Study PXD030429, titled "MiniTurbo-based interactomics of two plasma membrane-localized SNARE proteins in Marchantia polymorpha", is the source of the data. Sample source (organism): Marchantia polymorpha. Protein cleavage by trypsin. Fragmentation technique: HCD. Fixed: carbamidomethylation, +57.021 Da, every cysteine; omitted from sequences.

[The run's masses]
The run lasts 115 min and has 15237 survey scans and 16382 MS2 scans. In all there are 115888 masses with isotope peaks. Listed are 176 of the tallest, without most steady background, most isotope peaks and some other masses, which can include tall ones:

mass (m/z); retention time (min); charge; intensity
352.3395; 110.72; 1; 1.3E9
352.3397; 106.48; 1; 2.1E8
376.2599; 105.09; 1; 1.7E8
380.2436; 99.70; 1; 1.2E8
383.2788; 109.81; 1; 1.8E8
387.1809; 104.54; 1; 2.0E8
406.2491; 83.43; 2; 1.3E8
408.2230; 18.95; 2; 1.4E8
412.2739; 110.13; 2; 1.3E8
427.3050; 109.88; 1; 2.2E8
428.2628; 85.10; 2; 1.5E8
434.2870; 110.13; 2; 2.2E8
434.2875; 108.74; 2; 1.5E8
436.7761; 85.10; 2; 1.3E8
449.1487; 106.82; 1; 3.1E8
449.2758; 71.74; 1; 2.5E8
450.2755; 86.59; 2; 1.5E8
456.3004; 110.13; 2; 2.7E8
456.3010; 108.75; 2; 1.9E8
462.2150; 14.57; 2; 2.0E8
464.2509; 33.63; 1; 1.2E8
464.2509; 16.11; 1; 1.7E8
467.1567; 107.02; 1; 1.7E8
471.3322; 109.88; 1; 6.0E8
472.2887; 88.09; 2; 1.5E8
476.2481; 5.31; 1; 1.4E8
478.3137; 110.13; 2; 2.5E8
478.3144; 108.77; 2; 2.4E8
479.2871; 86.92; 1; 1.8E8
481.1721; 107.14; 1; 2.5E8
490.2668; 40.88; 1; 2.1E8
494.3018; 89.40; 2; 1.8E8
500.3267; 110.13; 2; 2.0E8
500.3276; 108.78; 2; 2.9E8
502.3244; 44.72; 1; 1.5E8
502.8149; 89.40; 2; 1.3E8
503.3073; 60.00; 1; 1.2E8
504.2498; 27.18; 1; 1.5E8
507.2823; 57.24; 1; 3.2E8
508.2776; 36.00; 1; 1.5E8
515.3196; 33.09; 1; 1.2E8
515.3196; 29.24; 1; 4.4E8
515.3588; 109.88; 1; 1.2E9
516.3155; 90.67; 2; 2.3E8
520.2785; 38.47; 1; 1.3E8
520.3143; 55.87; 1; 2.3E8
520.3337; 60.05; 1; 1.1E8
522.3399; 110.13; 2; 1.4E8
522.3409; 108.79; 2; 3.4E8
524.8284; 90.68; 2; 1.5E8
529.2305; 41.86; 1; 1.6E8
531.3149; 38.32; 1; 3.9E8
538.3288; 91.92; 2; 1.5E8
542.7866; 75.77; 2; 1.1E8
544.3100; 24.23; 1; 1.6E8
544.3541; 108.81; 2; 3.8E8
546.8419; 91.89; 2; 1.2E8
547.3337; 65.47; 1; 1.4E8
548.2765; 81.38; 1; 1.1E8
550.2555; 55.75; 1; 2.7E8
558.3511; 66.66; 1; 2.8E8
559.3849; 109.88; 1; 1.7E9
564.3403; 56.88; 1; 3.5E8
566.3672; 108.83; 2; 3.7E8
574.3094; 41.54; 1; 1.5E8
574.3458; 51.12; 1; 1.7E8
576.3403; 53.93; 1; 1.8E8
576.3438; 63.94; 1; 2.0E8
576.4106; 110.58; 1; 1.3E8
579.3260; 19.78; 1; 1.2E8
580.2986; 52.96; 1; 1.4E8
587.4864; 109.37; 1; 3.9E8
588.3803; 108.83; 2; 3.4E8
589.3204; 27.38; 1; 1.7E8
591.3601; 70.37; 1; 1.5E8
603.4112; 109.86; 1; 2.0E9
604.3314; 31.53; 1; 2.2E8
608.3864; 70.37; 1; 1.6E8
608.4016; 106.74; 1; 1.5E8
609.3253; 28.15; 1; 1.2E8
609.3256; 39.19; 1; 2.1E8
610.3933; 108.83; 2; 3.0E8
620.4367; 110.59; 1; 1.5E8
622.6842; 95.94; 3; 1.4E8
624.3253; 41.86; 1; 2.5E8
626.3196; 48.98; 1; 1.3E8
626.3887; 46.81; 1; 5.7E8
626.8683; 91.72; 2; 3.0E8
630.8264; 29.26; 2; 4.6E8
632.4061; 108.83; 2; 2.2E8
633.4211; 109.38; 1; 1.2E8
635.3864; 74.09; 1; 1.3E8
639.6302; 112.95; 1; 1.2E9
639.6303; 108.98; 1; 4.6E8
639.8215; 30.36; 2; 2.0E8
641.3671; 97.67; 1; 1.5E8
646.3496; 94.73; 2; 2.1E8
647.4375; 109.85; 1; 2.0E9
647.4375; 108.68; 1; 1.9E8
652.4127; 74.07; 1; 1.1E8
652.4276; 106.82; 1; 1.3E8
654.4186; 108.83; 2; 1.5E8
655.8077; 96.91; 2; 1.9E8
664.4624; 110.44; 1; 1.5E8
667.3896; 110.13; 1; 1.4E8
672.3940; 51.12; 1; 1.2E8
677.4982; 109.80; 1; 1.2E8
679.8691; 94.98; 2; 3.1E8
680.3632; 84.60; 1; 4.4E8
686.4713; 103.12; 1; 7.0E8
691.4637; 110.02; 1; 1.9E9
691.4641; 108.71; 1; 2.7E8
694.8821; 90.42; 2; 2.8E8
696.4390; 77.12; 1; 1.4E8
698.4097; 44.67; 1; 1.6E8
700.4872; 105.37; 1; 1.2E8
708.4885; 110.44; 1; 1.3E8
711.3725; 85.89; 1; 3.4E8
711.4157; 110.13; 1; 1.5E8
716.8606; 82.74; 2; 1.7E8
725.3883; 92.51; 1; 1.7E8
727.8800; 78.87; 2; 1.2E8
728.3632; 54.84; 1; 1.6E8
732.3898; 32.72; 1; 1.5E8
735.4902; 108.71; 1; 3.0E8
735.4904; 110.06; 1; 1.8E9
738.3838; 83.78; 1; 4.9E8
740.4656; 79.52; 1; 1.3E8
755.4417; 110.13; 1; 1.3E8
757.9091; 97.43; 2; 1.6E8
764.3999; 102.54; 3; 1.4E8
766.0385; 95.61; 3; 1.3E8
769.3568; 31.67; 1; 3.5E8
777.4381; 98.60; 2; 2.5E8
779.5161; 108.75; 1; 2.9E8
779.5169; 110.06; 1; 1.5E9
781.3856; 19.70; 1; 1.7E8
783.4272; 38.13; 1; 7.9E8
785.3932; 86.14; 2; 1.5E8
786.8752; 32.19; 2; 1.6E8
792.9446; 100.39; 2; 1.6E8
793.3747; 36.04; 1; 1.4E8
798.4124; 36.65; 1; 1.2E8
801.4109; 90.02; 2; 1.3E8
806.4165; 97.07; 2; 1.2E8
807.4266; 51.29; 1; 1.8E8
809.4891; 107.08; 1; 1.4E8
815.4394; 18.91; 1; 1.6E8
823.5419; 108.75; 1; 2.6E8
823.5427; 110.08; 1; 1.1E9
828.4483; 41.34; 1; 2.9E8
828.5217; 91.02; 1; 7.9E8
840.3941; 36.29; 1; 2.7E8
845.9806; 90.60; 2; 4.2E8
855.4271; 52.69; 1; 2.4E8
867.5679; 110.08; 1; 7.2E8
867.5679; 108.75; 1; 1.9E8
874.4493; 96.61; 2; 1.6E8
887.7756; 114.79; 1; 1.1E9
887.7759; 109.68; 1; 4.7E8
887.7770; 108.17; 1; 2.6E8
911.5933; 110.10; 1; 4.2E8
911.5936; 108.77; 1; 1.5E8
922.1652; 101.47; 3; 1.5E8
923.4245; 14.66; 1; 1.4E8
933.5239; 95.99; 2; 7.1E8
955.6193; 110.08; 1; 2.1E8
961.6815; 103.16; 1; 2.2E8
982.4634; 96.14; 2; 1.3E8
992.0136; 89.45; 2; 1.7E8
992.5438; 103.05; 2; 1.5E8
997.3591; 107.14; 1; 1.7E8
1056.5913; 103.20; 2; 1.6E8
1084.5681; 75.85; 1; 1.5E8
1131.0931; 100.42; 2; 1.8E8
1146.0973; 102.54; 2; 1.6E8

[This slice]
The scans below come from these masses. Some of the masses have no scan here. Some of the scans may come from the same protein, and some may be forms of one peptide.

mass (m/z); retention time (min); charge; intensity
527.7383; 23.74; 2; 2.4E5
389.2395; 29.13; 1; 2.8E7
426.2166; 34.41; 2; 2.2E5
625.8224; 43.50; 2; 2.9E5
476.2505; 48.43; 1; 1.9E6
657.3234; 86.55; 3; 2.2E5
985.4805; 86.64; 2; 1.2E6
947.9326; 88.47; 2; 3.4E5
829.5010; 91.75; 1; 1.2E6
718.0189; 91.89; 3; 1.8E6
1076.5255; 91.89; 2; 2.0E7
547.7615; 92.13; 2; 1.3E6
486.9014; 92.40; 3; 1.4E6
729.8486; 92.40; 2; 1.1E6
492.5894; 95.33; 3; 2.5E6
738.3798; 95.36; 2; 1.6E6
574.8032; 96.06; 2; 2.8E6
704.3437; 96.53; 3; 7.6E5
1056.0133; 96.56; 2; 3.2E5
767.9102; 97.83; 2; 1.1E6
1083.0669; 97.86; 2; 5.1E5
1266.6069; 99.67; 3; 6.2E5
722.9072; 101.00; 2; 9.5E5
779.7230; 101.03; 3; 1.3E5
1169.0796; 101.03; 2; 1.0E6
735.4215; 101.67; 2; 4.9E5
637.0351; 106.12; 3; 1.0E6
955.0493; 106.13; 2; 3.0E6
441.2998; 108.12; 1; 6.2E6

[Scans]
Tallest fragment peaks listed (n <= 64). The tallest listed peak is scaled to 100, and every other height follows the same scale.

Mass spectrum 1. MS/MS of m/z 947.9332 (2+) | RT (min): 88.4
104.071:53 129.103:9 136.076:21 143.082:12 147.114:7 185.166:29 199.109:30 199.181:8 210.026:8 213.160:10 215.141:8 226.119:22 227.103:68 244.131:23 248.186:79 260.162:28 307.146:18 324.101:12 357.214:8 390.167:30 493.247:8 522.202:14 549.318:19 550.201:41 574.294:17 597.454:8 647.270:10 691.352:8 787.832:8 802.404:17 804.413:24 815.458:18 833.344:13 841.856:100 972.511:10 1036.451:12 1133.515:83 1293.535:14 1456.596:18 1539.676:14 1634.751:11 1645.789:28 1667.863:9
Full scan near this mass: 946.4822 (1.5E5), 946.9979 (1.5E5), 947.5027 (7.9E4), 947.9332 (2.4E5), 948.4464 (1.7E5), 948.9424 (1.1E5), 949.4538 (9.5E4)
Peak assignments: y1 = 147.114 | y2 = 307.146 | y4 = 493.247 | y9 = 1036.451 | y10 = 1133.515 | y11 = 1293.535 | y11²⁺ = 647.270 | y12 = 1456.596 | y14²⁺ = 841.856 | b2 = 213.160 | y1-H2O = 129.103 | y14-NH3²⁺ = 833.344 | a2 = 185.166 | internal PEY = 390.167 | internal PEYC = 550.201 | immonium Y = 136.076
Candidate: LVPEYCPGLDEESVCK (99%)

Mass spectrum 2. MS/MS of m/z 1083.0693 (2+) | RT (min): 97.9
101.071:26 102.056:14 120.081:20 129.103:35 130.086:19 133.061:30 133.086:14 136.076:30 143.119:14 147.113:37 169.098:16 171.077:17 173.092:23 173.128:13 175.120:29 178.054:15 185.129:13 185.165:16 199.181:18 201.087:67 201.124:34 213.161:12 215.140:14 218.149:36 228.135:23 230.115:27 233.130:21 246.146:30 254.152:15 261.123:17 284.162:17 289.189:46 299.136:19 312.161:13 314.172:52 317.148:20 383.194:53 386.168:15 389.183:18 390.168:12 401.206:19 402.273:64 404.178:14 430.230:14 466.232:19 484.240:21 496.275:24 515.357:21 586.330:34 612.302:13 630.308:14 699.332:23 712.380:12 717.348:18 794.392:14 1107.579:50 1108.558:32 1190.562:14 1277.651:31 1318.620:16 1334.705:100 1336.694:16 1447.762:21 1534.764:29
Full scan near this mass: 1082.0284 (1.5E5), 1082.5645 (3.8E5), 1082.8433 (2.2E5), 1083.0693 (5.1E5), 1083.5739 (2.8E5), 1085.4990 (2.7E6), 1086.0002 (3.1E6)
Peak assignments: y1 = 147.113 | y2 = 218.149 | y3 = 289.189 | y4 = 402.273 | y5 = 515.357 | y10 = 1107.579 | y12 = 1277.651 | y13 = 1334.705 | y14 = 1447.762 | b2 = 201.087 | b3 = 314.172 | b4 = 401.206 | b6 = 630.308 | b7 = 717.348 | y1-H2O = 129.103 | y1-NH3 = 130.086 | y2-NH3 = 201.124 | b4-H2O = 383.194 | b5-H2O = 484.240 | b6-H2O = 612.302 | b7-H2O = 699.332 | a2 = 173.092 | internal LA = 185.129 | internal IGG = 228.135 | internal TQ = 230.115 | internal STQ-H2O = 299.136 | internal STQ = 317.148 | internal STQS = 404.178 | internal ISTQ = 430.230 | immonium Q = 101.071 | immonium E = 102.056 | immonium F = 120.081
Candidate: AEISTQSIGGLSENDFILAAK via the M+1 peak (90%)

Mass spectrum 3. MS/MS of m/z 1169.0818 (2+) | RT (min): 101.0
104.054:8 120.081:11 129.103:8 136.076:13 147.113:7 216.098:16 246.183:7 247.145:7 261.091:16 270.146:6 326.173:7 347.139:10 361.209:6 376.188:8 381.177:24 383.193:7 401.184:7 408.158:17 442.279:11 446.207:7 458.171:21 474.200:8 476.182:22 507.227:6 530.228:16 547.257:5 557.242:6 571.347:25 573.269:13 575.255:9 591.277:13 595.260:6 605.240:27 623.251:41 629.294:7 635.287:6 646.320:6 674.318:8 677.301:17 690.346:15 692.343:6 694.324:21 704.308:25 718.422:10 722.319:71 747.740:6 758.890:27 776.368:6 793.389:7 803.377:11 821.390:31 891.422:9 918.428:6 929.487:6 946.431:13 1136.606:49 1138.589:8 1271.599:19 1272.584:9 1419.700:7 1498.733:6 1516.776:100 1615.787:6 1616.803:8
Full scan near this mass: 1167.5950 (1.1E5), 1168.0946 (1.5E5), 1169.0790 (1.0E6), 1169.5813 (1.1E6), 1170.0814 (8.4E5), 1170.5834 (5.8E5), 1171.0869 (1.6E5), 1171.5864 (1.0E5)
Peak assignments: y1 = 147.113 | y2 = 246.183 | y3 = 361.209 | y5 = 571.347 | y6 = 718.422 | y10 = 1136.606 | y14 = 1516.776 | y14²⁺ = 758.890 | b3 = 216.098 | b4 = 347.139 | b5 = 476.182 | b6 = 623.251 | b7 = 722.319 | b8 = 821.390 | y1-H2O = 129.103 | b5-H2O = 458.171 | b6-H2O = 605.240 | b7-H2O = 704.308 | b8-H2O = 803.377 | a6 = 595.260 | a7 = 694.324 | a8 = 793.389 | internal FV = 247.145 | internal ME = 261.091 | internal PID = 326.173 | internal EFV = 376.188 | internal PPAD = 381.177 | internal MEF = 408.158 | internal MEFV = 507.227 | immonium M = 104.054 | immonium F = 120.081
Candidate: SGAMEFVVPPADPSSFFPIDVK (99%)

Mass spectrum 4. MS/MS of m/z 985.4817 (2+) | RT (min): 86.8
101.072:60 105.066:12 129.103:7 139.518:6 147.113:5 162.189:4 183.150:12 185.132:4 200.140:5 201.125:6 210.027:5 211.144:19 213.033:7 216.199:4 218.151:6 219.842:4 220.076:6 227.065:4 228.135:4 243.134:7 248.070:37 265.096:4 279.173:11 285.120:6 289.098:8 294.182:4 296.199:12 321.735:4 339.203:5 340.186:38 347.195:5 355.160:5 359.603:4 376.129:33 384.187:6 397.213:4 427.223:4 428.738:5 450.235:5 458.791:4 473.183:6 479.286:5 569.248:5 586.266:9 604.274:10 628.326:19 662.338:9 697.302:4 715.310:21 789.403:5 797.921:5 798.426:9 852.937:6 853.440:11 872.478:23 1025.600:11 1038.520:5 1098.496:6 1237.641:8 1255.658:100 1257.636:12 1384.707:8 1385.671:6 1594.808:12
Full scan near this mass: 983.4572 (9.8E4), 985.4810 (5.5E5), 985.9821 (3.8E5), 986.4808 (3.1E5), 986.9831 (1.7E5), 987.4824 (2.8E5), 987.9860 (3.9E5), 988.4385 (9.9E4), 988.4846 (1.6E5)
Peak assignments: y1 = 147.113 | y2 = 218.151 | y3 = 347.195 | y6 = 662.338 | y8 = 872.478 | y12 = 1255.658 | y12²⁺ = 628.326 | y13 = 1384.707 | y15²⁺ = 797.921 | b2 = 248.070 | b3 = 376.129 | b4 = 473.183 | b5 = 586.266 | b6 = 715.310 | b10 = 1098.496 | y1-H2O = 129.103 | y2-H2O = 200.140 | y2-NH3 = 201.125 | y12-H2O = 1237.641 | y15-NH3²⁺ = 789.403 | y16-H2O²⁺ = 852.937 | y16-NH3²⁺ = 853.440 | b5-NH3 = 569.248 | b6-H2O = 697.302 | a2 = 220.076 | internal PL-CO = 183.150 | internal PL = 211.144 | internal LE = 243.134 | internal CQ = 289.098 | internal QPL = 339.203 | internal PLE = 340.186 | internal PGTQ = 384.187 | internal LEPG = 397.213 | internal PLSE = 427.223 | immonium Q = 101.072 | y15²⁺ isotope = 798.426
Candidate: SCQPLEPGTQPLSEVEAK (99%)

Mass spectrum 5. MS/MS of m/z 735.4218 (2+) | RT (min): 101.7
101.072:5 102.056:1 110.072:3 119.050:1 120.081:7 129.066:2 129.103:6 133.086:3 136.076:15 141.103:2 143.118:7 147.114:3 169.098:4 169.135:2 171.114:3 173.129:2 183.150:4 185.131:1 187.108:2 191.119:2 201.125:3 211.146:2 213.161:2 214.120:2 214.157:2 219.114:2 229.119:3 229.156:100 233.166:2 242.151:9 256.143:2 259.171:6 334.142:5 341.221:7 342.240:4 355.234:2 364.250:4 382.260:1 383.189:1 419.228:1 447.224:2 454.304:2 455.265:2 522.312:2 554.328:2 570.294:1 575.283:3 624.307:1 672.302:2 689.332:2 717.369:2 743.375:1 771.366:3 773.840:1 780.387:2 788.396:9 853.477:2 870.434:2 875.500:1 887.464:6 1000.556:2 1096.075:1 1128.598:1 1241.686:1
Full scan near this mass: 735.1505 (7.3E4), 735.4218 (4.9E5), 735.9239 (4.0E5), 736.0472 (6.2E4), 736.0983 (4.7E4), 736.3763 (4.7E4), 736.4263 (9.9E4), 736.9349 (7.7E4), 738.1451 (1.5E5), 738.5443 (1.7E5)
Peak assignments: y2 = 229.156 | y3 = 342.240 | b2 = 219.114 | b3 = 334.142 | b4 = 447.224 | b5 = 575.283 | b6 = 689.332 | b7 = 788.396 | b8 = 887.464 | b9 = 1000.556 | b10 = 1128.598 | b11 = 1241.686 | y2-H2O = 211.146 | b6-NH3 = 672.302 | b7-NH3 = 771.366 | b8-NH3 = 870.434 | a2 = 191.119 | a4 = 419.228 | internal DL-CO = 201.125 | internal VI = 213.161 | internal NV = 214.120 | internal LQ-CO = 214.157 | internal DL = 229.119 | internal LQ = 242.151 | internal VIQ = 341.221 | internal IQI = 355.234 | internal VIQI = 454.304 | internal LQNV = 455.265 | immonium Q = 101.072 | immonium F = 120.081
Candidate: AFDLQNVVIQIPL (99%)

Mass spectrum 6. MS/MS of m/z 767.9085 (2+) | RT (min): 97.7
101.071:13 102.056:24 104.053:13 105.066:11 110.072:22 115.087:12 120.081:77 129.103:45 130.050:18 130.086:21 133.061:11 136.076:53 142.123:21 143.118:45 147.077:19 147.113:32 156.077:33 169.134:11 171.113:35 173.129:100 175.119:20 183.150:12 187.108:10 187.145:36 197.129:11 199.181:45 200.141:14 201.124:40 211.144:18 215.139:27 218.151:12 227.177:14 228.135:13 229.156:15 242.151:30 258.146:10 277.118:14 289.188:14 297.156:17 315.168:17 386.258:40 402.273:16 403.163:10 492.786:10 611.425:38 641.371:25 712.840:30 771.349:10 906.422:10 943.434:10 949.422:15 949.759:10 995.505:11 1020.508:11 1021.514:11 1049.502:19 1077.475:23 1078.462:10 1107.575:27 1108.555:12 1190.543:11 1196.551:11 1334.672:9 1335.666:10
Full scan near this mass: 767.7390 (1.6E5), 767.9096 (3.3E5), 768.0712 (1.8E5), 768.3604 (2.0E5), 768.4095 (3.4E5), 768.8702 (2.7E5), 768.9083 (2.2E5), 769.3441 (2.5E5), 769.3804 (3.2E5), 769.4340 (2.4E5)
Peak assignments: y1 = 147.113 | y2 = 218.151 | y3 = 289.188 | y4 = 402.273 | y10 = 1107.575 | b2 = 201.124 | b3 = 258.146 | b4 = 315.168 | y1-H2O = 129.103 | y1-NH3 = 130.086 | y2-H2O = 200.141 | b4-H2O = 297.156 | a2 = 173.129 | internal IGG = 228.135 | immonium E = 102.056 | immonium F = 120.081
Candidate: SIGGLSENDFILAAK (99%)

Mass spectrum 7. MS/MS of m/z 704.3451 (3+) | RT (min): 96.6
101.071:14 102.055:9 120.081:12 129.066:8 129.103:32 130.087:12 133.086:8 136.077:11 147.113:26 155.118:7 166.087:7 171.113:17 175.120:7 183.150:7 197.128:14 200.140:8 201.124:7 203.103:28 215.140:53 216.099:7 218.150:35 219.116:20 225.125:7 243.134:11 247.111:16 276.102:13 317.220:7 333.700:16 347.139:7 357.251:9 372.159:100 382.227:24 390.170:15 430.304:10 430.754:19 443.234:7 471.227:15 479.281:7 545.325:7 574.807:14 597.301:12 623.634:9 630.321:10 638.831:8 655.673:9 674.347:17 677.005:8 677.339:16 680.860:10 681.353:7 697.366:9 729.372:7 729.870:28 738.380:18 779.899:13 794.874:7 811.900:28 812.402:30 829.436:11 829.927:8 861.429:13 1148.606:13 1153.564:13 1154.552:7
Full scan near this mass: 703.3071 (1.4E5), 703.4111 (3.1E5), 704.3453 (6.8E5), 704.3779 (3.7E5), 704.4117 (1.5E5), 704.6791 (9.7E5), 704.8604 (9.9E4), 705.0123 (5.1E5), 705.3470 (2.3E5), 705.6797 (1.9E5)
Peak assignments: y1 = 147.113 | y2 = 218.150 | y3 = 317.220 | y4 = 430.304 | y5 = 545.325 | y10 = 1148.606 | y10²⁺ = 574.807 | y11²⁺ = 638.831 | y12²⁺ = 674.347 | y13²⁺ = 738.380 | y14²⁺ = 811.900 | y15²⁺ = 861.429 | y16³⁺ = 623.634 | b2 = 243.134 | b3 = 390.170 | y1-H2O = 129.103 | y1-NH3 = 130.087 | y2-H2O = 200.140 | y2-NH3 = 201.124 | y11-NH3²⁺ = 630.321 | y13-H2O²⁺ = 729.372 | y13-NH3²⁺ = 729.870 | y14-CH4SO²⁺ = 779.899 | y15-CH4SO²⁺ = 829.436 | b2-H2O = 225.125 | b3-H2O = 372.159 | b4-H2O = 471.227 | a1 = 102.055 | a2 = 215.140 | internal VA = 171.113 | internal QS = 216.099 | internal M[+15.9949]V-CO = 219.116 | internal M[+15.9949]V = 247.111 | internal M[+15.9949]Q = 276.102 | internal M[+15.9949]QA = 347.139 | immonium Q = 101.071 | y14²⁺ isotope = 812.402
Candidate: EIM[+15.9949]VM[+15.9949]QAQSCDLKDLVAK (99%)

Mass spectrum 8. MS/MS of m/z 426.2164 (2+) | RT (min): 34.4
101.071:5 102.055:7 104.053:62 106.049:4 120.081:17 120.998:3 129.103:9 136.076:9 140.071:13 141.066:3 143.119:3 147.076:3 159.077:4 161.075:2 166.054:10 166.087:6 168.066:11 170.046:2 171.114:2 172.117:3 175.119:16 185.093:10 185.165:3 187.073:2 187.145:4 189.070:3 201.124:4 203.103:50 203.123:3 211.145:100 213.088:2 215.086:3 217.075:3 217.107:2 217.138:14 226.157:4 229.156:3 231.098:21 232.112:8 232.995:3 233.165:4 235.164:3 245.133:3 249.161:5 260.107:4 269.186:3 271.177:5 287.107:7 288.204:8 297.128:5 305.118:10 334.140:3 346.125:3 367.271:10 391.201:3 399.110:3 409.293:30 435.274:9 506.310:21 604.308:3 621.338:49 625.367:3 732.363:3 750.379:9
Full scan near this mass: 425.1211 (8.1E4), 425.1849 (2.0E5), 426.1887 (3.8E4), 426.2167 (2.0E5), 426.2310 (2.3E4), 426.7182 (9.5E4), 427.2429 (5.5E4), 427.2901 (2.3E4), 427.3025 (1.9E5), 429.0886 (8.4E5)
Peak assignments: y1 = 175.119 | y2 = 288.204 | y3 = 435.274 | y4 = 506.310 | y5 = 621.338 | y6 = 750.379 | b2 = 231.098 | b3 = 346.125 | y2-NH3 = 271.177 | y5-NH3 = 604.308 | y6-H2O = 732.363 | b2-H2O = 213.088 | a2 = 203.103 | internal DAF = 334.140 | immonium E = 102.055 | immonium F = 120.081
Candidate: TEDAFIR (99%)

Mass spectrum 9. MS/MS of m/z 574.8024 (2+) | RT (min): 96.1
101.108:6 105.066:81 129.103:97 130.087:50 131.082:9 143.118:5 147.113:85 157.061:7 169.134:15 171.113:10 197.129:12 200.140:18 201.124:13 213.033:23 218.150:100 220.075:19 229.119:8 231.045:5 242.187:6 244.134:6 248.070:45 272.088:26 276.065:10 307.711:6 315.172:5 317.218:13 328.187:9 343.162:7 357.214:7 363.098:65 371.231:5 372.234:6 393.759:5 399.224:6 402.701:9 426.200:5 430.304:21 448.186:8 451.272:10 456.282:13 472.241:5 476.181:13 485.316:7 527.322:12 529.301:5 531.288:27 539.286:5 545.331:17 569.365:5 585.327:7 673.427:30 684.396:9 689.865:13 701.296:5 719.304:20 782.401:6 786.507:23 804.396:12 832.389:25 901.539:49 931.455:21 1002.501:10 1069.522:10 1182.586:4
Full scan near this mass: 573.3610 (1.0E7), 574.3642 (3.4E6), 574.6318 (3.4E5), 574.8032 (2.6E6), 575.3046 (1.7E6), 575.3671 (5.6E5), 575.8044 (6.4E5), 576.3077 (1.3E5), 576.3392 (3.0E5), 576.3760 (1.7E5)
Relative to scan 7, the neutral mass is about 962.42 Da lighter. Shared peaks include scan 7's y1, y2, y3, y4 and y5.
Peak assignments: y1 = 147.113 | y2 = 218.150 | y3 = 317.218 | y4 = 430.304 | y5 = 545.331 | y6 = 673.427 | y7 = 786.507 | y7²⁺ = 393.759 | y8 = 901.539 | y8²⁺ = 451.272 | y9²⁺ = 531.288 | b2 = 248.070 | b3 = 363.098 | b4 = 476.181 | b6 = 719.304 | b7 = 832.389 | b8 = 931.455 | b9 = 1002.501 | y1-H2O = 129.103 | y1-NH3 = 130.087 | y2-H2O = 200.140 | y2-NH3 = 201.124 | y5-H2O = 527.322 | b6-H2O = 701.296 | a2 = 220.075 | a4 = 448.186 | a7 = 804.396 | internal VA-CO = 143.118 | internal VA = 171.113 | internal DL = 229.119 | internal LK = 242.187 | internal CD = 276.065 | internal DLV = 328.187 | internal DLK = 357.214 | internal DLVA = 399.224 | internal KDLV = 456.282 | internal DLKD = 472.241 | immonium K = 101.108
Candidate: SCDLKDLVAK (99%)

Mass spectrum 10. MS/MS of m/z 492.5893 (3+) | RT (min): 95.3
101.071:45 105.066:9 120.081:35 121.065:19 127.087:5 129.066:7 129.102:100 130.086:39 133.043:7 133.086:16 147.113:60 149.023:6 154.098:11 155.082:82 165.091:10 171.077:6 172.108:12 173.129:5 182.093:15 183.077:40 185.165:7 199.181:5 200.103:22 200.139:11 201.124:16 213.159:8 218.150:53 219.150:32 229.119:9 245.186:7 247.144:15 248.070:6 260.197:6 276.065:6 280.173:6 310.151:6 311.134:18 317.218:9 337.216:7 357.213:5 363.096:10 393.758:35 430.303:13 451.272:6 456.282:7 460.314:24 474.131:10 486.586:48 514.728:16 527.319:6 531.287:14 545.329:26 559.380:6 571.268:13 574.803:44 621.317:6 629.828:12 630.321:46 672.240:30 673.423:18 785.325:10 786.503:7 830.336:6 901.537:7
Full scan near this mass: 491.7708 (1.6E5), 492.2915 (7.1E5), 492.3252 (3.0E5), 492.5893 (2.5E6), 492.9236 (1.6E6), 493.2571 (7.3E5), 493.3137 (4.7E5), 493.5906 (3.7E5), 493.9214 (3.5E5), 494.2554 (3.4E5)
Relative to scan 9, this peptide measures about 327.16 Da heavier. Recurring here: that scan's y4, y5, y6, y7, y7²⁺, y8, y8²⁺ and y9²⁺.
Peak assignments: y1 = 147.113 | y2 = 218.150 | y3 = 317.218 | y4 = 430.303 | y5 = 545.329 | y6 = 673.423 | y6²⁺ = 337.216 | y7 = 786.503 | y7²⁺ = 393.758 | y8 = 901.537 | y8²⁺ = 451.272 | y9²⁺ = 531.287 | y10²⁺ = 574.803 | b2 = 200.103 | y1-H2O = 129.102 | y1-NH3 = 130.086 | y2-H2O = 200.139 | y2-NH3 = 201.124 | y5-H2O = 527.319 | y11-H2O²⁺ = 629.828 | y11-NH3²⁺ = 630.321 | b2-H2O = 182.093 | b2-NH3 = 183.077 | b3-H2O = 310.151 | b3-NH3 = 311.134 | b6-H2O = 672.240 | b7-H2O = 785.325 | b9-H2O²⁺ = 514.728 | b10-H2O²⁺ = 571.268 | a1 = 101.071 | a2 = 172.108 | parent-H2O³⁺ = 486.586 | internal LV-CO = 185.165 | internal LV = 213.159 | internal DL = 229.119 | internal SC = 248.070 | internal CD = 276.065 | internal DLK = 357.213 | internal SCD = 363.096 | internal KDLV = 456.282 | immonium C(cam) = 133.043
Candidate: QAQSCDLKDLVAK (99%)

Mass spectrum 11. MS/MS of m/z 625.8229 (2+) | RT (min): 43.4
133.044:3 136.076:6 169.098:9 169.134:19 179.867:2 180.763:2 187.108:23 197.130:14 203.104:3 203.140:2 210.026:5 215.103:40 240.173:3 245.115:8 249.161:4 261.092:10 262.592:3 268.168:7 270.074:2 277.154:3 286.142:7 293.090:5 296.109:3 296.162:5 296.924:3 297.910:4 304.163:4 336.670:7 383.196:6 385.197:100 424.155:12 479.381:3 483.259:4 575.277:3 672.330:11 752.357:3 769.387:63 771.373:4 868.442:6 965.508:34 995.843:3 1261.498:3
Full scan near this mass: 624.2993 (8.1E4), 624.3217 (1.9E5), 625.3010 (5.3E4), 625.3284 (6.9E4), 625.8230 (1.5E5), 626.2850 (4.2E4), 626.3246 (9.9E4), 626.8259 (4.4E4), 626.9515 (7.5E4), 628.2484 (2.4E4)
Peak assignments: y2 = 304.163 | y5 = 575.277 | y6 = 672.330 | y6²⁺ = 336.670 | y7 = 769.387 | y7²⁺ = 385.197 | y8 = 868.442 | y9 = 965.508 | y9²⁺ = 483.259 | b2 = 215.103 | b3 = 286.142 | b4 = 383.196 | y7-NH3 = 752.357 | a2 = 187.108 | internal AP = 169.098 | internal PV-CO = 169.134 | internal PV = 197.130 | internal VAP = 268.168
Candidate: DVAPVPPAAEER (99%)

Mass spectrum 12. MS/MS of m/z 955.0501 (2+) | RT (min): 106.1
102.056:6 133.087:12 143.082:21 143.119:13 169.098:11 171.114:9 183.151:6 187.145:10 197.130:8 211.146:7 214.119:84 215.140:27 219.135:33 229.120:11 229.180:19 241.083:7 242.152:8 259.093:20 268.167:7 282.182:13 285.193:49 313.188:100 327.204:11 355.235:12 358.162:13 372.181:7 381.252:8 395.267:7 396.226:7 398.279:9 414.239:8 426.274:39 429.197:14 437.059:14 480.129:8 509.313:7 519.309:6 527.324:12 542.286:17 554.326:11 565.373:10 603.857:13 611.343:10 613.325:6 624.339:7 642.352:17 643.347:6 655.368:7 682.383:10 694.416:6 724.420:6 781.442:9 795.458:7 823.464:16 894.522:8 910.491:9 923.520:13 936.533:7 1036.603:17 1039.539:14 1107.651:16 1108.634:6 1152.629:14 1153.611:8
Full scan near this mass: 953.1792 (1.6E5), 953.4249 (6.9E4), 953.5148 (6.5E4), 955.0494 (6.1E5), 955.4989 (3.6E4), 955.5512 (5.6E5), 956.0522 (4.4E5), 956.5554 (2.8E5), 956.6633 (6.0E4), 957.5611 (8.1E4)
Peak assignments: y2 = 219.135 | b2 = 143.082 | b3 = 214.119 | b4 = 313.188 | b5 = 426.274 | b6 = 527.324 | b7 = 642.352 | b10 = 923.520 | b11 = 1036.603 | b12 = 1107.651 | b6-H2O = 509.313 | b7-H2O = 624.339 | a4 = 285.193 | a5 = 398.279 | internal AAV = 242.152 | internal PIA = 282.182 | internal AAVI = 355.235 | internal VEE = 358.162 | internal EEI = 372.181 | internal PIAI = 395.267 | internal AVEE = 429.197 | internal PIAIAV = 565.373 | immonium E = 102.056
Candidate: AAAVITDPIAIAVEEILTV (99%)

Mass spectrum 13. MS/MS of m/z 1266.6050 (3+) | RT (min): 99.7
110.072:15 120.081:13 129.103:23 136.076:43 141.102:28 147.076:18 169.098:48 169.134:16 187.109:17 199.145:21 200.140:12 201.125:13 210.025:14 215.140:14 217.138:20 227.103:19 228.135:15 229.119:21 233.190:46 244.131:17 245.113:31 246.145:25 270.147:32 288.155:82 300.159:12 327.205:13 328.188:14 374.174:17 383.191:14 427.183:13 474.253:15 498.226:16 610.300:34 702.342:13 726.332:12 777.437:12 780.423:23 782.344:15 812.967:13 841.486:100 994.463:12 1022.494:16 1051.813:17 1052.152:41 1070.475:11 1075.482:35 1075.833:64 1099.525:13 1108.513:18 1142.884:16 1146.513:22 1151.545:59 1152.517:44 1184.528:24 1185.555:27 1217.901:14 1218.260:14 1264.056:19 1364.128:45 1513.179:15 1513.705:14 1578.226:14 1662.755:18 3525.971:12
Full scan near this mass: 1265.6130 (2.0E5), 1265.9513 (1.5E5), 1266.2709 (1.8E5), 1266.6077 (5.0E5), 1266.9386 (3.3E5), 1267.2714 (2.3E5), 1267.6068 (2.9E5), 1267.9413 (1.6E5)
Peak assignments: y2 = 147.076 | y3 = 246.145 | y5 = 474.253 | y32²⁺ = 1662.755 | b3 = 374.174 | b5 = 610.300 | b7 = 782.344 | b18²⁺ = 1022.494 | b25²⁺ = 1364.128 | y3-H2O = 228.135 | a2 = 217.138 | immonium H = 110.072 | immonium Y = 136.076
Candidate: LMEVHGDYSEEVGAKIERPVGDDAEPEAEAVEVVGA via the M+1 peak (90%)

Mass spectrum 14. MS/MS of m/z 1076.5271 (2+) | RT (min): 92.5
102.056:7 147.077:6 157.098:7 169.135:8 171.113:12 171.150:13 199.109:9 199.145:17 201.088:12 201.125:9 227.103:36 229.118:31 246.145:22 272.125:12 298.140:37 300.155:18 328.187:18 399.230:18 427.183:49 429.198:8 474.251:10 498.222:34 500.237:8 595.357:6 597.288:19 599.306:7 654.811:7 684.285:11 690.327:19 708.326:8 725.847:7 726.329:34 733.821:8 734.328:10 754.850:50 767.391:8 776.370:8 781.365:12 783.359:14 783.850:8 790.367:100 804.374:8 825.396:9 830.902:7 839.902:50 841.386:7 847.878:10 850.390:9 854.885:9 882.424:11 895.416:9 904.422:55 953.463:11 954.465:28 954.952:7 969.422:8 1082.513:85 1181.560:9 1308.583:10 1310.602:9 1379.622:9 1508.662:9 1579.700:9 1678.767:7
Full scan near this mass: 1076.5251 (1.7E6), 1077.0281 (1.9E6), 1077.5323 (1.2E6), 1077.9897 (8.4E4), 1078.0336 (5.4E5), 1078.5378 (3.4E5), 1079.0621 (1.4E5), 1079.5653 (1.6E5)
Peak assignments: y2 = 147.077 | y3 = 246.145 | y5 = 474.251 | b3 = 399.230 | b5 = 595.357 | b7 = 767.391 | b8 = 882.424 | b9 = 953.463 | b10 = 1082.513 | b12 = 1308.583 | b12²⁺ = 654.811 | b13 = 1379.622 | b13²⁺ = 690.327 | b14 = 1508.662 | b14²⁺ = 754.850 | b15 = 1579.700 | b15²⁺ = 790.367 | b16 = 1678.767 | b16²⁺ = 839.902 | b17²⁺ = 904.422 | y12-H2O = 1181.560 | b15-H2O²⁺ = 781.365 | b16-H2O²⁺ = 830.902 | b17-H2O²⁺ = 895.416 | internal VG = 157.098 | internal AV = 171.113 | internal VV-CO = 171.150 | internal EP-CO = 199.109 | internal VV = 199.145 | internal AE = 201.088 | internal VE-CO = 201.125 | internal EP = 227.103 | internal VE = 229.118 | internal VGD = 272.125 | internal AEP = 298.140 | internal EAV = 300.155 | internal VEV = 328.187 | internal AEPE = 427.183 | internal EAVE = 429.198 | internal PEAEA = 498.222 | internal PEAEAV = 597.288 | immonium E = 102.056
Candidate: IERPVGDDAEPEAEAVEVVGA (99%)

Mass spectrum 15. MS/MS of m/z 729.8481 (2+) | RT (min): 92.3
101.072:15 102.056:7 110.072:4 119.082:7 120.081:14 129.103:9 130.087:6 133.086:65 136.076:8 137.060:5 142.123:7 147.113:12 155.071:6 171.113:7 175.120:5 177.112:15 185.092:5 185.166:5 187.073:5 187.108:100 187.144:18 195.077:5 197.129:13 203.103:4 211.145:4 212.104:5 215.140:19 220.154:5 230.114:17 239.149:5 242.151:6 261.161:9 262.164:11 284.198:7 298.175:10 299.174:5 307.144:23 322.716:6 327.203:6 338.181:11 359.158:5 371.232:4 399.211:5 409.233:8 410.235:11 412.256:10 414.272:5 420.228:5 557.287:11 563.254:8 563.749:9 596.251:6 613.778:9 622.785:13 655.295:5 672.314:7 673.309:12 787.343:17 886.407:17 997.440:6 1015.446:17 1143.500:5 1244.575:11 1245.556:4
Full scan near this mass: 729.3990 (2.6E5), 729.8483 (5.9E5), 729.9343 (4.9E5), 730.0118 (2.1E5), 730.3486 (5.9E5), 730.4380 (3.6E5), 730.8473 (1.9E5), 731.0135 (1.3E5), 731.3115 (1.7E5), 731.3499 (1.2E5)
Peak assignments: y1 = 147.113 | y2 = 307.144 | y3 = 420.228 | y4 = 557.287 | y5 = 672.314 | y6 = 787.343 | y7 = 886.407 | y8 = 1015.446 | y9 = 1143.500 | y10 = 1244.575 | y10²⁺ = 622.785 | y11²⁺ = 673.309 | b2 = 215.140 | y1-H2O = 129.103 | y1-NH3 = 130.087 | y5-NH3 = 655.295 | y8-H2O = 997.440 | y9-H2O²⁺ = 563.254 | y9-NH3²⁺ = 563.749 | y10-H2O²⁺ = 613.778 | b2-H2O = 197.129 | b3-H2O = 298.175 | a2 = 187.144 | internal TQE = 359.158 | immonium Q = 101.072 | immonium E = 102.056 | immonium H = 110.072
Candidate: ITTQEVDDHICK (99%)

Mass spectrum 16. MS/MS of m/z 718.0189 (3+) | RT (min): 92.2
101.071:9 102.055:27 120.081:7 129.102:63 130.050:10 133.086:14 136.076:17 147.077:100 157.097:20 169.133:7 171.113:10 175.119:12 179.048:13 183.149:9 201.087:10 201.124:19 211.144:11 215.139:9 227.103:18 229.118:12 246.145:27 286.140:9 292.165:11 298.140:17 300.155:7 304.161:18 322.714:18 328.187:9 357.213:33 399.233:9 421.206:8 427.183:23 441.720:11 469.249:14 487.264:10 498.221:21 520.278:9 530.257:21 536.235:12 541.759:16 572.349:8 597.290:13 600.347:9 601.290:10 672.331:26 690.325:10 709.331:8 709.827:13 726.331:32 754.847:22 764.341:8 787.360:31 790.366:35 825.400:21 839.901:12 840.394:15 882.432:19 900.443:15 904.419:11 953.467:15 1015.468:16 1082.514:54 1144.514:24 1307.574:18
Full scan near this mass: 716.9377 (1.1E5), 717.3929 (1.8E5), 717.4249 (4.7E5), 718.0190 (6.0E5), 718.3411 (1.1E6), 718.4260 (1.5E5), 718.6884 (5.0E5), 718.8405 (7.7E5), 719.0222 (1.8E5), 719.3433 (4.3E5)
Same neutral mass as scan 14, at another charge and at about the same time. Recurring here: that scan's b10, b13²⁺, b14²⁺, b15²⁺, b16²⁺, b17²⁺, y2 and y3.
Peak assignments: y2 = 147.077 | y3 = 246.145 | b3 = 399.233 | b8 = 882.432 | b8²⁺ = 441.720 | b9 = 953.467 | b10 = 1082.514 | b10²⁺ = 541.759 | b13²⁺ = 690.325 | b14²⁺ = 754.847 | b15²⁺ = 790.366 | b16²⁺ = 839.901 | b17²⁺ = 904.419 | a2 = 215.139 | internal AEP = 298.140 | internal EAV = 300.155 | internal VEV = 328.187 | internal AEPE = 427.183 | internal PEAEA = 498.221 | internal PEAEAV = 597.290 | immonium E = 102.055
Candidate: IERPVGDDAEPEAEAVEVVGA (99%)
Apparently also in the isolation window: KYEDIDAAPEER (2+), giving y1 = 175.119 | b2 = 292.165 | y2 = 304.161 | b3 = 421.206 | y4 = 530.257 | b4 = 536.235 | y5 = 601.290 | y6 = 672.331 | b6 = 764.341 | y7 = 787.360 | y8 = 900.443 | y9 = 1015.468 | y10 = 1144.514 | y11 = 1307.574

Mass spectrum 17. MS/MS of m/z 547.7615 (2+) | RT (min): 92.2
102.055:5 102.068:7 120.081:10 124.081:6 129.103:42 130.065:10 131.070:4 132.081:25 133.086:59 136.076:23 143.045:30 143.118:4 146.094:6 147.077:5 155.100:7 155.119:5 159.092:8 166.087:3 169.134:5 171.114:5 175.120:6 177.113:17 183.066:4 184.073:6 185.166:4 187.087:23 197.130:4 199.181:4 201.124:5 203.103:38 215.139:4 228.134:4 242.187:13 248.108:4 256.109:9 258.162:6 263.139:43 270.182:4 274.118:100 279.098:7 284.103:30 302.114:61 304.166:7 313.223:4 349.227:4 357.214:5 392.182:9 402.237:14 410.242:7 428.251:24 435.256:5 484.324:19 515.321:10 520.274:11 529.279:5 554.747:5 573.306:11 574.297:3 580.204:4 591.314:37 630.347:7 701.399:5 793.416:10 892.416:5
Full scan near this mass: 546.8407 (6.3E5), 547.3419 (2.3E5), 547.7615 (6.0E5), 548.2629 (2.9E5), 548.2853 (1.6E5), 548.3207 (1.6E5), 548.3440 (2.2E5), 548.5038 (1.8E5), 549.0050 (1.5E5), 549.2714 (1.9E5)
Peak assignments: y2 = 203.103 | y4 = 402.237 | y5 = 515.321 | y5²⁺ = 258.162 | y6 = 630.347 | y7 = 793.416 | b2 = 302.114 | b4 = 580.204 | b7 = 892.416 | b2-H2O = 284.103 | a2 = 274.118 | internal IKA = 313.223 | internal DIK = 357.214 | internal YDI = 392.182 | internal DIKA = 428.251 | internal YDIK = 520.274 | immonium Y = 136.076 | immonium W = 159.092
Candidate: DWYDIKAPS (98%)

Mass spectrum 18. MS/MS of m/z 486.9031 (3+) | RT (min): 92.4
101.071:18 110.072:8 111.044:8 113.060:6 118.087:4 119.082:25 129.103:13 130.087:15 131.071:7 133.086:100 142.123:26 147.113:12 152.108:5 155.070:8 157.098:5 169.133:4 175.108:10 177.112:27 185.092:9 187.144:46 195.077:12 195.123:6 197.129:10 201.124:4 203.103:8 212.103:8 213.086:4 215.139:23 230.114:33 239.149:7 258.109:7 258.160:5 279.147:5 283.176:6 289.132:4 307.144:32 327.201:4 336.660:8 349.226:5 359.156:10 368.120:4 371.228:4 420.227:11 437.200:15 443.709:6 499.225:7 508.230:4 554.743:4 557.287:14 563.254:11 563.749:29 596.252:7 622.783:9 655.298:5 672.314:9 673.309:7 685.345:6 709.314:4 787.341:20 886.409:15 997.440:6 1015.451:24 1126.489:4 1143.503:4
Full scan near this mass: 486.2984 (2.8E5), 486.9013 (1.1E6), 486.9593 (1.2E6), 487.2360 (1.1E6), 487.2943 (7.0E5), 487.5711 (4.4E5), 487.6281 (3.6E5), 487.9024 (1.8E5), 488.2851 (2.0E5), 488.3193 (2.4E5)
The same neutral mass as scan 15, at another charge and at about the same time. Shared peaks include that scan's y4, y5, y6, y7, y8, y9, y10²⁺ and y11²⁺.
Peak assignments: y1 = 147.113 | y2 = 307.144 | y3 = 420.227 | y4 = 557.287 | y4²⁺ = 279.147 | y5 = 672.314 | y5²⁺ = 336.660 | y6 = 787.341 | y7 = 886.409 | y7²⁺ = 443.709 | y8 = 1015.451 | y8²⁺ = 508.230 | y9 = 1143.503 | y10²⁺ = 622.783 | y11²⁺ = 673.309 | b2 = 215.139 | y1-H2O = 129.103 | y1-NH3 = 130.087 | y2-H2O = 289.132 | y8-H2O = 997.440 | y8-H2O²⁺ = 499.225 | y9-NH3 = 1126.489 | y9-H2O²⁺ = 563.254 | y9-NH3²⁺ = 563.749 | b2-H2O = 197.129 | a2 = 187.144 | internal TT-CO = 175.108 | internal TT-H2O = 185.092 | internal TT = 203.103 | internal TQ-H2O = 212.103 | internal TQ = 230.114 | internal QE = 258.109 | internal TQE = 359.156 | internal DDH = 368.120 | immonium Q = 101.071 | immonium H = 110.072
Candidate: ITTQEVDDHICK (99%)

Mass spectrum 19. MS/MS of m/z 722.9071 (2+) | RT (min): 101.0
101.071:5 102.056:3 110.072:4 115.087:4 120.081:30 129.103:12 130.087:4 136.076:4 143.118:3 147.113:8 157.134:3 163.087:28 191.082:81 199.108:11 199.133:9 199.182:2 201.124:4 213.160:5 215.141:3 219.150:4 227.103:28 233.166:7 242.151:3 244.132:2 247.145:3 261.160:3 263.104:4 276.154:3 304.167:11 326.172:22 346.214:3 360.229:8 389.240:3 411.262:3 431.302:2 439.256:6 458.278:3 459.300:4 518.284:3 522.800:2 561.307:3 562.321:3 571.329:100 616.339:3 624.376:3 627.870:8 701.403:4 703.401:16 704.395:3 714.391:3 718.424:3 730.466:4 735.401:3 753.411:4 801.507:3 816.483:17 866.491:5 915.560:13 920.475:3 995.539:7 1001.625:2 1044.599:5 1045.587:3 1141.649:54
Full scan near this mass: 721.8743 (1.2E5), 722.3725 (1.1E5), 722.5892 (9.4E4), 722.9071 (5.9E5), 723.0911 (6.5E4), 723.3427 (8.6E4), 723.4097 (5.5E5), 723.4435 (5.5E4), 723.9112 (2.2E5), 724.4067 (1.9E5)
Peak assignments: y1 = 147.113 | y2 = 276.154 | y3 = 389.240 | y4 = 518.284 | y6 = 703.401 | y7 = 816.483 | y8 = 915.560 | y8²⁺ = 458.278 | y9 = 1044.599 | y9²⁺ = 522.800 | y10 = 1141.649 | y10²⁺ = 571.329 | y11²⁺ = 627.870 | b1 = 191.082 | b2 = 304.167 | y1-H2O = 129.103 | y1-NH3 = 130.087 | y10-H2O²⁺ = 562.321 | a1 = 163.087 | parent-NH3²⁺ = 714.391 | internal PE-CO = 199.108 | internal VI = 213.160 | internal PE = 227.103 | internal PEV = 326.172 | internal IPEV = 439.256 | internal PEVIGK = 624.376 | immonium E = 102.056 | immonium F = 120.081
Candidate: [+43.0058]-FIPEVIGKEIEK (90%)

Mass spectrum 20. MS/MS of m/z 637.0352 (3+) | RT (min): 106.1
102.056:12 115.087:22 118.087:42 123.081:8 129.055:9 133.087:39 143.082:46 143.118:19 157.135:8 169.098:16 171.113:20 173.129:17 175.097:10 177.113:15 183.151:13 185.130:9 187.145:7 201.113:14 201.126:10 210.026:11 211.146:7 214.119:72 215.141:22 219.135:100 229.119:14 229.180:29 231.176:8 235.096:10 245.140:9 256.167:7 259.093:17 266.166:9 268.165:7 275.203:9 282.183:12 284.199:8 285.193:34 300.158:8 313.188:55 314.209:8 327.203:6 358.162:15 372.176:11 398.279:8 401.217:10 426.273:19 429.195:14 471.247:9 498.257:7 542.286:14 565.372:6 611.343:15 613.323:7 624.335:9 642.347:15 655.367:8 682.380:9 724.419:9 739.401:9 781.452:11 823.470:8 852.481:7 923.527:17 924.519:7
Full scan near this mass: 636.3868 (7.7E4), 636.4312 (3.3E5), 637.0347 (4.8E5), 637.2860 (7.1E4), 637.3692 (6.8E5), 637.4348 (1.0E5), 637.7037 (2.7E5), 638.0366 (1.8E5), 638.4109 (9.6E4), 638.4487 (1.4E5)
Same neutral mass as scan 12, in a different charge state and at about the same time. Recurring here: that scan's b2, b3, b4, b5, b7, b10 and y2.
Peak assignments: y1 = 118.087 | y2 = 219.135 | b2 = 143.082 | b3 = 214.119 | b4 = 313.188 | b5 = 426.273 | b7 = 642.347 | b8 = 739.401 | b9 = 852.481 | b10 = 923.527 | y2-H2O = 201.126 | y3-H2O = 314.209 | b7-H2O = 624.335 | a2 = 115.087 | a4 = 285.193 | a5 = 398.279 | internal AV-CO = 143.118 | internal IA-CO = 157.135 | internal AV = 171.113 | internal PI-CO = 183.151 | internal IA = 185.130 | internal IT-CO = 187.145 | internal PI = 211.146 | internal IT = 215.141 | internal VE = 229.119 | internal AIA = 256.167 | internal EE = 259.093 | internal PIA = 282.183 | internal AVI = 284.199 | internal AVE = 300.158 | internal VEE = 358.162 | internal EEI = 372.176 | internal VEEI = 471.247 | internal PIAIAV = 565.372 | immonium E = 102.056
Candidate: AAAVITDPIAIAVEEILTV (99%)

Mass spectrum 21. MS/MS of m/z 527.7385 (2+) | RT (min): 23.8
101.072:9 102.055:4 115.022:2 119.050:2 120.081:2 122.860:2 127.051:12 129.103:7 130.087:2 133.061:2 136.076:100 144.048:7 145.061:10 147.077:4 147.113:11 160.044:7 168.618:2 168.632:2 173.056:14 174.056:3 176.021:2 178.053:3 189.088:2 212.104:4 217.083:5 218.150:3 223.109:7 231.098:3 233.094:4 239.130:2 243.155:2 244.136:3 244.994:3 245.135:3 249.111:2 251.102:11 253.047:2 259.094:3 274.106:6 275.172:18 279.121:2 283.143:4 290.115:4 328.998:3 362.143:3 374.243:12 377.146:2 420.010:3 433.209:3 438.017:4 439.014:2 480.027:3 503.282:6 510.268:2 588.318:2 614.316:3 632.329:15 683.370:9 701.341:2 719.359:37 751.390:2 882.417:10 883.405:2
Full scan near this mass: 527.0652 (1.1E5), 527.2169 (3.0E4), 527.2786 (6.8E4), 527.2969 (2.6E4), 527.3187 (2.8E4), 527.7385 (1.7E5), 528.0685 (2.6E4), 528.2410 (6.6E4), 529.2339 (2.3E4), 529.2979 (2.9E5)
Peak assignments: y1 = 147.113 | y2 = 218.150 | y3 = 275.172 | y4 = 374.243 | y5 = 503.282 | y6 = 632.329 | y7 = 719.359 | y8 = 882.417 | b2 = 173.056 | y1-H2O = 129.103 | y1-NH3 = 130.087 | y6-H2O = 614.316 | a2 = 145.061 | internal SE-CO = 189.088 | internal SE = 217.083 | internal YS-CO = 223.109 | internal EE-CO = 231.098 | internal YS-H2O = 233.094 | internal YS = 251.102 | internal EE = 259.094 | immonium E = 102.055 | immonium Y = 136.076
Candidate: GDYSEEVGAK (99%)

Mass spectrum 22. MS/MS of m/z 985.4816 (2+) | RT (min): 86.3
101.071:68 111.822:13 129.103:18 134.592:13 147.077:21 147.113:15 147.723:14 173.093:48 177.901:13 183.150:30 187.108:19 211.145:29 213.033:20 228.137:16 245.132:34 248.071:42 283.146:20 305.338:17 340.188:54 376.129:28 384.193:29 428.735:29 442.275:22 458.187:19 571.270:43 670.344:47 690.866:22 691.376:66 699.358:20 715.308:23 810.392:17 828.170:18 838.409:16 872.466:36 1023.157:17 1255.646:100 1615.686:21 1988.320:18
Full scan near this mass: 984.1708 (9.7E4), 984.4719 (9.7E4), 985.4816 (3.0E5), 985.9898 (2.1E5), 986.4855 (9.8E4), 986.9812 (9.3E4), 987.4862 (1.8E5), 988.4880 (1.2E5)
Same precursor as scan 4. The peaks in common include scan 4's b2, b3, b6, y1, y8 and y12.
Peak assignments: y1 = 147.113 | y8 = 872.466 | y12 = 1255.646 | b2 = 248.071 | b3 = 376.129 | b6 = 715.308 | y1-H2O = 129.103 | internal PLE = 340.188 | immonium Q = 101.071
Candidate: SCQPLEPGTQPLSEVEAK (90%)

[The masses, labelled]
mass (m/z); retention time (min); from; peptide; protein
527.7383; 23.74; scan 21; GDYSEEVGAK; Small ribosomal subunit protein eS1 (A0AAF6BMW7)
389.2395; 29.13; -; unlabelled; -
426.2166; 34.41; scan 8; TEDAFIR; Coatomer subunit delta (A0A176VDM9)
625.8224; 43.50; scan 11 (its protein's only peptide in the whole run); DVAPVPPAAEER; Eukaryotic translation initiation factor 3 subunit A (A0AAF6B5K3) (rests on one peptide)
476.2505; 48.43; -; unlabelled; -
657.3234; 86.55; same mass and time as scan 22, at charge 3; SCQPLEPGTQPLSEVEAK; 4a-hydroxytetrahydrobiopterin dehydratase (A0A176VWP9)
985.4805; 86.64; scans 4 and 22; SCQPLEPGTQPLSEVEAK; 4a-hydroxytetrahydrobiopterin dehydratase (A0A176VWP9)
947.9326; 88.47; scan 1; LVPEYCPGLDEESVCK; Coatomer subunit delta (A0A176VDM9)
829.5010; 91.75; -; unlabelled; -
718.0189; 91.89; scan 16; IERPVGDDAEPEAEAVEVVGA; Small ribosomal subunit protein eS1 (A0AAF6BMW7)
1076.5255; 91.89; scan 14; IERPVGDDAEPEAEAVEVVGA; Small ribosomal subunit protein eS1 (A0AAF6BMW7)
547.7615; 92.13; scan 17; DWYDIKAPS; Small ribosomal subunit protein eS1 (A0AAF6BMW7)
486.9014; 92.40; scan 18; ITTQEVDDHICK; Small ribosomal subunit protein uS15 N-terminal domain-containing protein (A0A176VEU4)
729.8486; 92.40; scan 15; ITTQEVDDHICK; Small ribosomal subunit protein uS15 N-terminal domain-containing protein (A0A176VEU4)
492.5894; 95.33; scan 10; QAQSCDLKDLVAK; Small ribosomal subunit protein eS1 (A0AAF6BMW7)
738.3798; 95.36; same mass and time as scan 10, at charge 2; QAQSCDLKDLVAK; Small ribosomal subunit protein eS1 (A0AAF6BMW7)
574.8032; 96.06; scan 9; SCDLKDLVAK; Small ribosomal subunit protein eS1 (A0AAF6BMW7)
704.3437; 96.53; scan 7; EIM[+15.9949]VM[+15.9949]QAQSCDLKDLVAK; Small ribosomal subunit protein eS1 (A0AAF6BMW7)
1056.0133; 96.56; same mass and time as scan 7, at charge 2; EIM[+15.9949]VM[+15.9949]QAQSCDLKDLVAK; Small ribosomal subunit protein eS1 (A0AAF6BMW7)
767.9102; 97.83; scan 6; SIGGLSENDFILAAK; 4a-hydroxytetrahydrobiopterin dehydratase (A0A176VWP9)
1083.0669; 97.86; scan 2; AEISTQSIGGLSENDFILAAK via the M+1 peak; 4a-hydroxytetrahydrobiopterin dehydratase (A0A176VWP9)
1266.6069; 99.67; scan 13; LMEVHGDYSEEVGAKIERPVGDDAEPEAEAVEVVGA via the M+1 peak; Small ribosomal subunit protein eS1 (A0AAF6BMW7)
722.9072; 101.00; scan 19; [+43.0058]-FIPEVIGKEIEK; Small ribosomal subunit protein eS1 (A0AAF6BMW7)
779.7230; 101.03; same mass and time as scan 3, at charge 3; SGAMEFVVPPADPSSFFPIDVK; Coatomer subunit delta (A0A176VDM9)
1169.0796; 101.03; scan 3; SGAMEFVVPPADPSSFFPIDVK; Coatomer subunit delta (A0A176VDM9)
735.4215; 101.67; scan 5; AFDLQNVVIQIPL; Coatomer subunit delta (A0A176VDM9)
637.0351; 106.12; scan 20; AAAVITDPIAIAVEEILTV; Coatomer subunit delta (A0A176VDM9)
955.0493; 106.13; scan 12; AAAVITDPIAIAVEEILTV; Coatomer subunit delta (A0A176VDM9)
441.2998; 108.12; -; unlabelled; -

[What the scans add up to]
- Scans 1, 3, 5, 8, 12 and 20: 5 peptides of Coatomer subunit delta (AXG93_3810s1120, A0A176VDM9). These scans cover residues 215-230, 406-424, 448-454, 542-554 and 592-613 of its 665 residues.
- Scans 2, 4, 6 and 22: 3 peptides of 4a-hydroxytetrahydrobiopterin dehydratase (AXG93_2415s1570, A0A176VWP9). These scans cover residues 119-136 and 198-218 of its 235 residues.
- Scans 7, 9, 10, 13, 14, 16, 17, 19 and 21: 8 peptides of Small ribosomal subunit protein eS1 (Mp_6g02810, A0AAF6BMW7). These scans cover residues 28-36, 170-199 and 228-263 of its 263 residues.